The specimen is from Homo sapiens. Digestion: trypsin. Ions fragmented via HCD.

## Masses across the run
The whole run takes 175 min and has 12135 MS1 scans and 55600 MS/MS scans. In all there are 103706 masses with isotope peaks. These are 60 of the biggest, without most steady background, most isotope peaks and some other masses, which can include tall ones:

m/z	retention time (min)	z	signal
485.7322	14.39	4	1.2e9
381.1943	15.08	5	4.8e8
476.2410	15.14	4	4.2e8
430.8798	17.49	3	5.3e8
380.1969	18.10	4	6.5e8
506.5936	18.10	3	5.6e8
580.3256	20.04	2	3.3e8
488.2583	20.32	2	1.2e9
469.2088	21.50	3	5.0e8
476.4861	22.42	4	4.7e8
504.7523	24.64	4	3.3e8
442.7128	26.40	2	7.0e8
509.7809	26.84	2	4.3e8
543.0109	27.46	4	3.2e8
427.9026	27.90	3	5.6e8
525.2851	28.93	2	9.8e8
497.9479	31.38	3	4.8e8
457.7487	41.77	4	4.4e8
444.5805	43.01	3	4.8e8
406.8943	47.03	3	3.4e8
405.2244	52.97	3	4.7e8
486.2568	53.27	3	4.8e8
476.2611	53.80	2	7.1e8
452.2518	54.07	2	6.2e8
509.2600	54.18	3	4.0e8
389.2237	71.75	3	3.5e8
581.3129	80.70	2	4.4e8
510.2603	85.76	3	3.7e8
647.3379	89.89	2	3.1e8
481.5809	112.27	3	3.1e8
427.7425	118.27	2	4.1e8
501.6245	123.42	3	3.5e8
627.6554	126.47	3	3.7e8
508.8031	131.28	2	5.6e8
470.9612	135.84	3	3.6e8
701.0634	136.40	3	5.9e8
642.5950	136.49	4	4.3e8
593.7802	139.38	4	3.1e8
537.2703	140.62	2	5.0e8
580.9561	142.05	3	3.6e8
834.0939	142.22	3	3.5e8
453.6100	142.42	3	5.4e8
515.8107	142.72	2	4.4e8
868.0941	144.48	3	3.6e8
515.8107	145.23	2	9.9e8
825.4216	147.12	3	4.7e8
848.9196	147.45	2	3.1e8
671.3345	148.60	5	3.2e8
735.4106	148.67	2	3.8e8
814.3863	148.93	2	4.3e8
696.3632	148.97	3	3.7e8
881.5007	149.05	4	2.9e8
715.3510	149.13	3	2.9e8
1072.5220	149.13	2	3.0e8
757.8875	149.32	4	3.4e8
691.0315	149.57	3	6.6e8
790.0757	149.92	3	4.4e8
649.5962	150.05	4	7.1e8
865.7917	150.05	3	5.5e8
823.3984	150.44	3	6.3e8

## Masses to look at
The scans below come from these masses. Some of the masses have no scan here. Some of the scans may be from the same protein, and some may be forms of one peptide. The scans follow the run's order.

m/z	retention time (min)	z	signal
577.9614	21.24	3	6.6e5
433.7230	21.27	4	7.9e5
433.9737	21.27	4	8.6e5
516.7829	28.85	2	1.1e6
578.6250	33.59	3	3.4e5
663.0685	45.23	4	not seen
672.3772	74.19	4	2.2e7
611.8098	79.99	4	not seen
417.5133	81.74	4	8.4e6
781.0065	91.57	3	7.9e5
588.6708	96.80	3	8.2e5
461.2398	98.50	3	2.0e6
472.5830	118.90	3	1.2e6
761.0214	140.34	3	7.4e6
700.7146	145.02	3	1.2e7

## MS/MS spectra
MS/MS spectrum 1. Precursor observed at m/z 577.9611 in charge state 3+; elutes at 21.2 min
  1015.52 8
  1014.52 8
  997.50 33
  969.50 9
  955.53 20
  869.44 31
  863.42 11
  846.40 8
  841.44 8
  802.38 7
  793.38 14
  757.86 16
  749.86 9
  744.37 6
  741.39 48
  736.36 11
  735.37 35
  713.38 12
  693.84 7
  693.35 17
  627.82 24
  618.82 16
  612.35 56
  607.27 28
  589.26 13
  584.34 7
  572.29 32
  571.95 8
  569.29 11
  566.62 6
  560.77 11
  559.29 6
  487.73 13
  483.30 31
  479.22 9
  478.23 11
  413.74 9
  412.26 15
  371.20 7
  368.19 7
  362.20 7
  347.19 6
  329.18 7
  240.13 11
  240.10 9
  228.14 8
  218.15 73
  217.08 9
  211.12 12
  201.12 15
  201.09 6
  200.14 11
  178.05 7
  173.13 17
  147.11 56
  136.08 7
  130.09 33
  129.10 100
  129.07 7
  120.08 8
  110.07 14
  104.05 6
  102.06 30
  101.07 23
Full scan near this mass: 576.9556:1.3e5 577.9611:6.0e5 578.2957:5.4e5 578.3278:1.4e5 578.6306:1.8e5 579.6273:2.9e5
Likeliest peptide: ARLAAEEQQKEMEAK
Estimated confidence: confident, 99%
Source protein: Dual specificity calcium/calmodulin-dependent 3',5'-cyclic nucleotide phosphodiesterase 1C (PDE1C, Q14123)
Fragment matches:
101.07  imm Q
102.06  imm E
104.05  imm M
129.10  y(1)-H2O
130.09  y(1)-NH3
147.11  y(1)
200.14  y(2)-H2O
201.09  internal AE
201.12  y(2)-NH3
211.12  b(2)-NH3
218.15  y(2)
228.14  b(2)
329.18  y(3)-H2O
347.19  y(3)
368.19  y(6) 2+
371.20  b(7) 2+
412.26  b(4)
478.23  y(4)
483.30  b(5)
487.73  y(8)-NH3 2+
560.77  y(9) 2+
571.95  precursor-H2O 3+
572.29  precursor-NH3 3+
589.26  y(5)-H2O
607.27  y(5)
612.35  b(6)
618.82  b(11)-H2O 2+
627.82  b(11) 2+
693.35  b(12) 2+
735.37  y(6)
741.39  b(7)
757.86  b(13) 2+
793.38  b(14) 2+
841.44  a(8)
846.40  y(7)-NH3
863.42  y(7)
869.44  b(8)
969.50  a(9)
997.50  b(9)

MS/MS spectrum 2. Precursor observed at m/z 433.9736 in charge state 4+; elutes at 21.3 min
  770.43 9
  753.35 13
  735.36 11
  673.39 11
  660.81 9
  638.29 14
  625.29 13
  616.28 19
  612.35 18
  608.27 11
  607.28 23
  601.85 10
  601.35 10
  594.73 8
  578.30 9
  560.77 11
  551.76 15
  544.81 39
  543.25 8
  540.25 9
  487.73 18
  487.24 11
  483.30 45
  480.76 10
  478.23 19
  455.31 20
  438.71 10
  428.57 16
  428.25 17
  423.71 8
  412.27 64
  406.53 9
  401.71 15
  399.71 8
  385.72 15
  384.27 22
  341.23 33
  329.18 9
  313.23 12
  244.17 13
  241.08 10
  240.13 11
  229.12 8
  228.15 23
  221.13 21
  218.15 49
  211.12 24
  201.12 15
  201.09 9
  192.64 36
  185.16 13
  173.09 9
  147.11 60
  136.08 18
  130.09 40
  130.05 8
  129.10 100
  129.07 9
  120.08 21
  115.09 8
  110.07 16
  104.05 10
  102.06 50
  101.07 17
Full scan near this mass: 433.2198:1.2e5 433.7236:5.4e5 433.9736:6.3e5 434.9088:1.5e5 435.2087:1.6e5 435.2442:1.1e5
Likeliest peptide: ARLAAEEQQKEMEAK at M+1
Estimated confidence: confident, 99%
Source protein: Dual specificity calcium/calmodulin-dependent 3',5'-cyclic nucleotide phosphodiesterase 1C (PDE1C, Q14123)
Fragment matches:
101.07  imm Q
102.06  imm E
104.05  imm M
129.10  y(1)-H2O
130.09  y(1)-NH3
147.11  y(1)
173.09  internal AE-CO
201.09  internal AE
201.12  y(2)-NH3
211.12  b(2)-NH3
218.15  y(2)
228.15  b(2)
313.23  a(3)
329.18  y(3)-H2O
341.23  b(3)
384.27  a(4)
412.27  b(4)
423.71  y(7)-NH3 2+
455.31  a(5)
478.23  y(4)
483.30  b(5)
487.24  y(8)-H2O 2+
487.73  y(8)-NH3 2+
551.76  y(9)-H2O 2+
560.77  y(9) 2+
607.28  y(5)
612.35  b(6)
616.28  y(10)-H2O 2+
625.29  y(10) 2+
660.81  y(11) 2+
735.36  y(6)

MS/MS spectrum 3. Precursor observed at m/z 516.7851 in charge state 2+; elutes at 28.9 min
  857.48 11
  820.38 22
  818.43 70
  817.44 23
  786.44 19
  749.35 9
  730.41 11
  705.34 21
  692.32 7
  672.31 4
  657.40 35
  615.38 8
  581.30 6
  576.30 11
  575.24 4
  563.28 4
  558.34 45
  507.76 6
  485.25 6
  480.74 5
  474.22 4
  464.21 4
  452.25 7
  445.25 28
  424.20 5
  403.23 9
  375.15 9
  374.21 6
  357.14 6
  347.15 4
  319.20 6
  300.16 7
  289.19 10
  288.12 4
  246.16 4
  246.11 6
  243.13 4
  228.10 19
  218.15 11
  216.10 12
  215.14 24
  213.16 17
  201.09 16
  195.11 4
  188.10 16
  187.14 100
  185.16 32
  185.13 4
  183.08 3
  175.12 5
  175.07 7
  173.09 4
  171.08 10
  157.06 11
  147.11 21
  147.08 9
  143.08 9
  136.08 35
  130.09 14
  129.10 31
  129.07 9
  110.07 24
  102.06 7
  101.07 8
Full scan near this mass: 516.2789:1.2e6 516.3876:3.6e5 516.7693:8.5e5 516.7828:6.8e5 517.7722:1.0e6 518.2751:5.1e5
Likeliest peptide: TIIEEQATK
Estimated confidence: leaning, 65%
Source protein: Nuclear receptor-binding factor 2 (NRBF2, Q96F24), if the peptide is right
Fragment matches:
101.07  imm Q
102.06  imm E
129.10  y(1)-H2O
130.09  y(1)-NH3
147.11  y(1)
187.14  a(2)
215.14  b(2)
319.20  y(3)
576.30  y(5)
705.34  y(6)
818.43  y(7)
Likely co-fragmented peptide: NTSDVINAAK, 2+, precursor 516.77. Ions: b(2) 216.10, y(2) 218.15, y(3) 289.19, y(4) 403.23, y(6) 615.38, y(7) 730.41, y(8) 817.44

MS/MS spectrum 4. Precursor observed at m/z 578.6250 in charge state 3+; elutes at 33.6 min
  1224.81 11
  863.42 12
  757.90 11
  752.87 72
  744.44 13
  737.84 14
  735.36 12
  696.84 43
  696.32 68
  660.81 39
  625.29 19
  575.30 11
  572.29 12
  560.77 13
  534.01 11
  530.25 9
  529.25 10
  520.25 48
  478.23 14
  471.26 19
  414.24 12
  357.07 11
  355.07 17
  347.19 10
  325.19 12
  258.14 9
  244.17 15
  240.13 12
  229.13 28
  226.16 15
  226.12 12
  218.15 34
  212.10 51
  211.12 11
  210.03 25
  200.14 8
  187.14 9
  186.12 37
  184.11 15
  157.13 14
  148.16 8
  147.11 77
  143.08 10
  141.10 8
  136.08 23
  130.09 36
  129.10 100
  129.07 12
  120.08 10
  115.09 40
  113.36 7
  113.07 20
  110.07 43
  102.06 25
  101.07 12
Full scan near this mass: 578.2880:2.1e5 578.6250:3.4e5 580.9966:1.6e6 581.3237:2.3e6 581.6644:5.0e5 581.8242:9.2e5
Likeliest peptide: ARLAAEEQQKEMEAK at M+2
Estimated confidence: fairly confident, 90%
Source protein: Dual specificity calcium/calmodulin-dependent 3',5'-cyclic nucleotide phosphodiesterase 1C (PDE1C, Q14123)
Fragment matches:
101.07  imm Q
102.06  imm E
129.10  y(1)-H2O
130.09  y(1)-NH3
147.11  y(1)
200.14  y(2)-H2O
211.12  b(2)-NH3
218.15  y(2)
347.19  y(3)
478.23  y(4)
560.77  y(9) 2+
572.29  precursor-NH3 3+
625.29  y(10) 2+
660.81  y(11) 2+
696.32  y(12) 2+
735.36  y(6)
752.87  y(13) 2+
863.42  y(7)

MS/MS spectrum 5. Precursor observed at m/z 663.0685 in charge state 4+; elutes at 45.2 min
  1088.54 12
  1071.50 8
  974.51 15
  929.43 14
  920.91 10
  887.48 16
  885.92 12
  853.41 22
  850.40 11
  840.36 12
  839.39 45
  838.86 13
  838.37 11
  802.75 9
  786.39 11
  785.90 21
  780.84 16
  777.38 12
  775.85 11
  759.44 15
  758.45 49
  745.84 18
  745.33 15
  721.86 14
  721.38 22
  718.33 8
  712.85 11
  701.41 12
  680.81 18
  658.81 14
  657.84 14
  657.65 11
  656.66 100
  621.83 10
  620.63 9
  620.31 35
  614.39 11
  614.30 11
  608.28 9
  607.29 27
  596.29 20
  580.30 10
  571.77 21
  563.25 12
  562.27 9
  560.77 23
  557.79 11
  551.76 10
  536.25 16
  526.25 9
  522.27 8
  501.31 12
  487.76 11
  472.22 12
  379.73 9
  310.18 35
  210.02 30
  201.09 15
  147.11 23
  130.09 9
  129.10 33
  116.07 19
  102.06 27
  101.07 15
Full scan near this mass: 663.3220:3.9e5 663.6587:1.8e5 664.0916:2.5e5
Likeliest peptide: KEEREAEAQAAM[+15.9949]EANSEGSLTRPK at M+1
Estimated confidence: confident, 99%
Source protein: Complexin-1 (CPLX1, O14810)
Fragment matches:
101.07  imm Q
102.06  imm E
129.10  y(1)-H2O
130.09  y(1)-NH3
147.11  y(1)
379.73  y(7) 2+
472.22  b(8) 2+
487.76  y(9) 2+
501.31  y(4)
526.25  b(4)-NH3
536.25  b(9) 2+
563.25  b(10)-NH3 2+
571.77  b(10) 2+
580.30  y(11) 2+
607.29  b(11) 2+
614.39  y(5)
680.81  b(12) 2+
701.41  y(6)
718.33  y(13) 2+
745.33  b(13) 2+
758.45  y(7)
780.84  b(14) 2+
853.41  y(16) 2+
887.48  y(8)
974.51  y(9)
1071.50  b(9)
1088.54  y(10)

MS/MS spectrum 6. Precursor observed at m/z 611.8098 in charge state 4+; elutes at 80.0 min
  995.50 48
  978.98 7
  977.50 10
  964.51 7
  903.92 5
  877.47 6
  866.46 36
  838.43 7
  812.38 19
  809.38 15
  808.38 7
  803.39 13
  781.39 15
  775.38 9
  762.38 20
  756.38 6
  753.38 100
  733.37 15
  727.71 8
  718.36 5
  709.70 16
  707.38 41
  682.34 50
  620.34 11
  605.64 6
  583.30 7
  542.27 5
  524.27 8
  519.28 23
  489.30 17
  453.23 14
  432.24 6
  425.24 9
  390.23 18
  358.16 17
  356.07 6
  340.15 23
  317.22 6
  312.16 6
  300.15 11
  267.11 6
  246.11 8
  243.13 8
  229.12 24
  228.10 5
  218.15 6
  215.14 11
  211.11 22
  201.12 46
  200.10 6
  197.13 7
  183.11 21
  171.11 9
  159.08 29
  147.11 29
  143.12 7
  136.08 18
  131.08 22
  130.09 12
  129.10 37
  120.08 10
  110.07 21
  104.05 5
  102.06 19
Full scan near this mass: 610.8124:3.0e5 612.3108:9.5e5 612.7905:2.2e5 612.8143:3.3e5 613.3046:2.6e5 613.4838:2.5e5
Likeliest peptide: TGSAGLSGHHRAPSYSGLSMVSGVK at M+1
Estimated confidence: confident, 99%
Source protein: Spastin (SPAST, Q9UBP0)
Fragment matches:
104.05  imm M
110.07  imm H
129.10  y(1)-H2O
130.09  y(1)-NH3
131.08  a(2)
136.08  imm Y
147.11  y(1)
159.08  b(2)
228.10  b(3)-H2O
246.11  b(3)
390.23  y(4)
489.30  y(5)
620.34  y(6)
707.38  y(7)
709.70  y(21) 3+
733.37  y(22) 3+
762.38  y(23) 3+
781.39  y(24) 3+
803.39  b(17)-H2O 2+
812.38  b(17) 2+
838.43  y(16) 2+
877.47  y(9)
903.92  b(19)-NH3 2+
964.51  y(10)
978.98  y(19) 2+

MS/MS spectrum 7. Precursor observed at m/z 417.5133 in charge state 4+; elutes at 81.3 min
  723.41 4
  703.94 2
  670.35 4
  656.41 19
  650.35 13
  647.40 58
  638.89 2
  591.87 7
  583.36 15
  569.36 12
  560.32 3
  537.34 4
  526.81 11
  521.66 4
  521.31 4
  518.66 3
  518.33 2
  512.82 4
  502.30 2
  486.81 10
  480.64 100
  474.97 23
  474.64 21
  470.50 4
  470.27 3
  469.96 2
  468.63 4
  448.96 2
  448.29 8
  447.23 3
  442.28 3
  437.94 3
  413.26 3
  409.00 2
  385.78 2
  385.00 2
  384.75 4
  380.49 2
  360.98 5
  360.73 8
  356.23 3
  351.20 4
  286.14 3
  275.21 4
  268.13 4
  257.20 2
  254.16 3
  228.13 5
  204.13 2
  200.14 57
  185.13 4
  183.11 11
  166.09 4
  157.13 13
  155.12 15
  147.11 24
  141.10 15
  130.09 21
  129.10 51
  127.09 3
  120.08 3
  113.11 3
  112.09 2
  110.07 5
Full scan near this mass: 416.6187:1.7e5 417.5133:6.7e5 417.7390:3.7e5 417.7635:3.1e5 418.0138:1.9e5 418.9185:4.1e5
Likeliest peptide: LATRLSRPLSRLPGK at M+2
Estimated confidence: leaning, 65%
Source protein: D-beta-hydroxybutyrate dehydrogenase, mitochondrial (BDH1, Q02338), if the peptide is right
Fragment matches:
112.09  imm R-NH3
129.10  y(1)-H2O
130.09  y(1)-NH3
147.11  y(1)
157.13  a(2)
185.13  b(2)
204.13  y(2)
442.28  b(4)
537.34  b(5)-H2O

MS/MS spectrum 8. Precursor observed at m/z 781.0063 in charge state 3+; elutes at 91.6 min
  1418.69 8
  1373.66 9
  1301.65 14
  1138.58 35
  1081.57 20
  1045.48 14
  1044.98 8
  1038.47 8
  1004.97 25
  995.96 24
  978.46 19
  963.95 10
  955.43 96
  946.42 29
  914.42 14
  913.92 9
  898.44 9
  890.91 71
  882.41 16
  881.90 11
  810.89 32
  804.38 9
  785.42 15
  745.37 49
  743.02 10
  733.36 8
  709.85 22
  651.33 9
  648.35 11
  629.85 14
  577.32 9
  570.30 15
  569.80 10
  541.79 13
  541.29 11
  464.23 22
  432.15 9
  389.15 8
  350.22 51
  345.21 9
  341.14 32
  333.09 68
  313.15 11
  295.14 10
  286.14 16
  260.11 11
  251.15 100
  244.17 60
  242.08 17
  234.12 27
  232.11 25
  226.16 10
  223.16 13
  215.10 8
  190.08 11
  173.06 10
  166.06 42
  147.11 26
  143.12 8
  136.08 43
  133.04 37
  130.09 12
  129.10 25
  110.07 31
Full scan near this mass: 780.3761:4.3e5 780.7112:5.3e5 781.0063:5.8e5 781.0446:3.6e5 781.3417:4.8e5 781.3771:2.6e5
Likeliest peptide: GDC[+57.0215]VEC[+57.0215]MAC[+57.0215]SDNTVRAGLTPK
Estimated confidence: confident, 99%
Source protein: Mannose-6-phosphate isomerase (MPI, P34949)
Fragment matches:
129.10  y(1)-H2O
130.09  y(1)-NH3
133.04  imm C(cam)
147.11  y(1)
173.06  b(2)
226.16  y(2)-H2O
232.11  internal C[+57.0215]V-CO
244.17  y(2)
260.11  internal C[+57.0215]V
333.09  b(3)
345.21  y(3)
389.15  internal C[+57.0215]VE
432.15  b(4)
577.32  y(11)-H2O 2+
629.85  y(12) 2+
709.85  y(13) 2+
745.37  y(14) 2+
810.89  y(15) 2+
881.90  y(16)-H2O 2+
882.41  y(16)-H2O 2+ M+1
890.91  y(16) 2+
946.42  y(17)-H2O 2+
955.43  y(17) 2+
995.96  y(18)-H2O 2+
1004.97  y(18) 2+

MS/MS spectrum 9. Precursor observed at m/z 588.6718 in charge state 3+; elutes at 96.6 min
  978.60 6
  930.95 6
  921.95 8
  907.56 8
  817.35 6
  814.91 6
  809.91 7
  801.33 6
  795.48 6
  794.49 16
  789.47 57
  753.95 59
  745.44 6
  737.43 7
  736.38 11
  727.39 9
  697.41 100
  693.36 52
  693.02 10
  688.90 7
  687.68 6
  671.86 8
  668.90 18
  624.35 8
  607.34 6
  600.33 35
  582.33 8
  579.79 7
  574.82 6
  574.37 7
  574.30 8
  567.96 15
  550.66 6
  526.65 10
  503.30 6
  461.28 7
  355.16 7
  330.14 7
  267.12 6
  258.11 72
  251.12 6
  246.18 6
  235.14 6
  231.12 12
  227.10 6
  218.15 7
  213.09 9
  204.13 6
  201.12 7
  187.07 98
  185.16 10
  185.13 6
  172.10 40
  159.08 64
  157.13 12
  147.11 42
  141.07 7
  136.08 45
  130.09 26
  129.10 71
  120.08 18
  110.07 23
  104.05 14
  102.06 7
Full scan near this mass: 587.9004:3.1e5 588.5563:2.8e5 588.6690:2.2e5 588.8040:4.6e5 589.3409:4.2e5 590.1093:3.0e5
Likeliest peptide: DAALGPIRELKPEQVK
Estimated confidence: fairly confident, 90%
Source protein: Spastin (SPAST, Q9UBP0)
Fragment matches:
102.06  imm E
129.10  y(1)-H2O
130.09  y(1)-NH3
147.11  y(1)
157.13  internal AL-CO
159.08  a(2)
185.13  internal AL
187.07  b(2)
227.10  internal PE
246.18  y(2)
258.11  b(3)
355.16  internal PEQ
526.65  y(14) 3+
582.33  y(5)-H2O
600.33  y(5)
668.90  y(11) 2+
688.90  y(12)-NH3 2+
697.41  y(12) 2+
745.44  y(13)-NH3 2+
753.95  y(13) 2+
789.47  y(14) 2+

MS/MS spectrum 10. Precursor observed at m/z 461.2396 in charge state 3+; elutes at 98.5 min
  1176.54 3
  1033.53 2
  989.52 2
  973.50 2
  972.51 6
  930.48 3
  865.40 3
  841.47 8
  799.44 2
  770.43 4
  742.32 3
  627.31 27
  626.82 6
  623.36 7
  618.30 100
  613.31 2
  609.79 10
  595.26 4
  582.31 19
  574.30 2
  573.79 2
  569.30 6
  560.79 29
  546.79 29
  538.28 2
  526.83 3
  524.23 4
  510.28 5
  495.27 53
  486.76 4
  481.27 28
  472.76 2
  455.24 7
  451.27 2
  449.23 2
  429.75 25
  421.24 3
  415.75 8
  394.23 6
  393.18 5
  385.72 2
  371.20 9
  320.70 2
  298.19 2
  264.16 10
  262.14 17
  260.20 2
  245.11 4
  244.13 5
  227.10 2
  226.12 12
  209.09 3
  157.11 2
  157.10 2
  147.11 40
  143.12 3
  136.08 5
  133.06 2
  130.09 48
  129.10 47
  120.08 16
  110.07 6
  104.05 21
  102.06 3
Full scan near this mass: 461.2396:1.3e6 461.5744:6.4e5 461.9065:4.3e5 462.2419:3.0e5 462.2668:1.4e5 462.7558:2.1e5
Likeliest peptide: RVDRIFAMMDK
Estimated confidence: confident, 99%
Source protein: Neuronal calcium sensor 1 (NCS1, P62166)
Fragment matches:
104.05  imm M
120.08  b(2)-NH3 2+
129.10  y(1)-H2O
130.09  y(1)-NH3
147.11  y(1)
244.13  y(2)-H2O
245.11  y(2)-NH3
262.14  y(2)
264.16  b(4) 2+
320.70  b(5) 2+
371.20  b(3)
385.72  b(6)-NH3 2+
393.18  y(3)
394.23  b(6) 2+
421.24  b(7)-NH3 2+
429.75  b(7) 2+
455.24  precursor-H2O 3+
486.76  b(8)-NH3 2+
495.27  b(8) 2+
510.28  b(4)-NH3
524.23  y(4)
560.79  b(9) 2+
595.26  y(5)
609.79  b(10)-NH3 2+
613.31  y(10) 2+
618.30  b(10) 2+
623.36  b(5)-NH3
742.32  y(6)
770.43  b(6)-NH3
841.47  b(7)-NH3
972.51  b(8)-NH3

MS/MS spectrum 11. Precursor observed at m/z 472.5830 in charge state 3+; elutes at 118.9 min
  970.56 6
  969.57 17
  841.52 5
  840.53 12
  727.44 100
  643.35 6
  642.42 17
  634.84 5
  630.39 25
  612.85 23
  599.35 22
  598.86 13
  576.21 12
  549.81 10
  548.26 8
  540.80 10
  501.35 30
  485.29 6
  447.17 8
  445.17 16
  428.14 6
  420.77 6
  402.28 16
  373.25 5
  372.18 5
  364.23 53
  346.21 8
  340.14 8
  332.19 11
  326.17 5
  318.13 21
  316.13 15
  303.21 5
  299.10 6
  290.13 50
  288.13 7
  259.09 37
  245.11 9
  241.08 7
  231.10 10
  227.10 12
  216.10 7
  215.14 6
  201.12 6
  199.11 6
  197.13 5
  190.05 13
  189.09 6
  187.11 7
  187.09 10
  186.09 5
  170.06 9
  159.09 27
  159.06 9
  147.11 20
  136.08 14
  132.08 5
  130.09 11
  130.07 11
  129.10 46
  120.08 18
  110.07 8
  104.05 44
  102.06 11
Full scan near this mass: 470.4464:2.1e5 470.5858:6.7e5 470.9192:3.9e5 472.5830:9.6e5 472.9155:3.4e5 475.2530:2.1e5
Likeliest peptide: MWEELPEVVRK
Estimated confidence: confident, 99%
Source protein: D-beta-hydroxybutyrate dehydrogenase, mitochondrial (BDH1, Q02338)
Fragment matches:
102.06  imm E
104.05  imm M
129.10  y(1)-H2O
130.09  y(1)-NH3
147.11  y(1)
159.09  imm W
199.11  internal PE-CO
227.10  internal PE
231.10  internal EE-CO
241.08  internal EE-H2O
259.09  internal EE
288.13  internal WE-CO
290.13  a(2)
303.21  y(2)
316.13  internal WE
318.13  b(2)
326.17  internal PEV
364.23  y(6) 2+
372.18  internal EEL
402.28  y(3)
420.77  y(7) 2+
445.17  internal WEE
447.17  b(3)
485.29  y(8) 2+
501.35  y(4)
540.80  y(9)-H2O 2+
549.81  y(9) 2+
576.21  b(4)
630.39  y(5)
727.44  y(6)
840.53  y(7)
969.57  y(8)

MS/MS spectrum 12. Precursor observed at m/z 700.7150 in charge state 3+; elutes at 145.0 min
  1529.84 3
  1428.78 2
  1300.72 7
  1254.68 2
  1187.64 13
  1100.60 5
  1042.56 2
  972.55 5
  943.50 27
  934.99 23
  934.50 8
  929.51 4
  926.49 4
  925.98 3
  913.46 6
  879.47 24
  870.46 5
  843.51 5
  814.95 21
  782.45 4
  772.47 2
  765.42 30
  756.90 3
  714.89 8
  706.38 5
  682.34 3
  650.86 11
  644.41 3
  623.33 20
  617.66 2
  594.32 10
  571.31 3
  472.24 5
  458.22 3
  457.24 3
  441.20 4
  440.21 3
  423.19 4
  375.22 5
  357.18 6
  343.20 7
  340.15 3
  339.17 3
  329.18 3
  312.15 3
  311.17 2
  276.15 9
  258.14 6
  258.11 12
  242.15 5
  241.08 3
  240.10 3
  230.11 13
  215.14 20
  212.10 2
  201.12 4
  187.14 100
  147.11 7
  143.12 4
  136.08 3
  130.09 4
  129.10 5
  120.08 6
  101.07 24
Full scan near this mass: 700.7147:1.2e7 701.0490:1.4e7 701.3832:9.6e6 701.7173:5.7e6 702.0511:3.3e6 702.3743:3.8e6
Likeliest peptide: TLQEVTQLSQEAQRIVEK
Estimated confidence: confident, 99%
Source protein: Trifunctional enzyme subunit alpha, mitochondrial (HADHA, P40939)
Fragment matches:
101.07  imm Q
129.10  y(1)-H2O
130.09  y(1)-NH3
147.11  y(1)
187.14  a(2)
201.12  internal VT
212.10  internal TQ-H2O
215.14  b(2)
230.11  internal TQ
240.10  internal QE-H2O
242.15  internal LQ
258.11  internal QE
258.14  y(2)-H2O
276.15  y(2)
311.17  internal VTQ-H2O
329.18  internal VTQ
339.17  internal QEV-H2O
343.20  b(3)
357.18  internal QEV
375.22  y(3)
458.22  internal QEVT
472.24  b(4)
571.31  b(5)
594.32  y(10) 2+
644.41  y(5)
650.86  y(11) 2+
706.38  y(12)-NH3 2+
714.89  y(12) 2+
756.90  y(13)-NH3 2+
765.42  y(13) 2+
772.47  y(6)
814.95  y(14) 2+
843.51  y(7)
870.46  y(15)-H2O 2+
879.47  y(15) 2+
934.50  y(16)-H2O 2+
934.99  y(16)-NH3 2+
943.50  y(16) 2+
972.55  y(8)
1100.60  y(9)
1187.64  y(10)
1300.72  y(11)
1428.78  y(12)
1529.84  y(13)

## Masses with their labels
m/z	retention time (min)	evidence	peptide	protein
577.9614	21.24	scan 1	ARLAAEEQQKEMEAK	PDE1C
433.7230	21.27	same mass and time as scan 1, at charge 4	ARLAAEEQQKEMEAK	PDE1C
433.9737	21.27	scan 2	ARLAAEEQQKEMEAK at M+1	PDE1C
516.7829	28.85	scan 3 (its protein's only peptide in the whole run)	TIIEEQATK (uncertain)	NRBF2, if the peptide is right (rests on one peptide)
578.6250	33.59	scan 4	ARLAAEEQQKEMEAK at M+2	PDE1C
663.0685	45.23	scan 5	KEEREAEAQAAM[+15.9949]EANSEGSLTRPK at M+1	CPLX1
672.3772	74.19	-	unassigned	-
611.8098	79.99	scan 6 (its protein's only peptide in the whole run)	TGSAGLSGHHRAPSYSGLSMVSGVK at M+1	SPAST (rests on one peptide)
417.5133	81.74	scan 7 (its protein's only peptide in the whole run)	LATRLSRPLSRLPGK at M+2 (uncertain)	BDH1, if the peptide is right (rests on one peptide)
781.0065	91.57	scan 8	GDC[+57.0215]VEC[+57.0215]MAC[+57.0215]SDNTVRAGLTPK	MPI
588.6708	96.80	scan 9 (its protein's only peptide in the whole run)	DAALGPIRELKPEQVK	SPAST (rests on one peptide)
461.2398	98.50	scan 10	RVDRIFAMMDK	NCS1
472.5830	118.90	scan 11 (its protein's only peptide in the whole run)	MWEELPEVVRK	BDH1 (rests on one peptide)
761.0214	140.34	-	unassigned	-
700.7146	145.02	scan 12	TLQEVTQLSQEAQRIVEK	HADHA

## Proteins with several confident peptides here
- Scans 6 and 9: 2 peptides of Spastin (SPAST, Q9UBP0). These scans cover residues 255-279 and 555-570 of its 616 residues.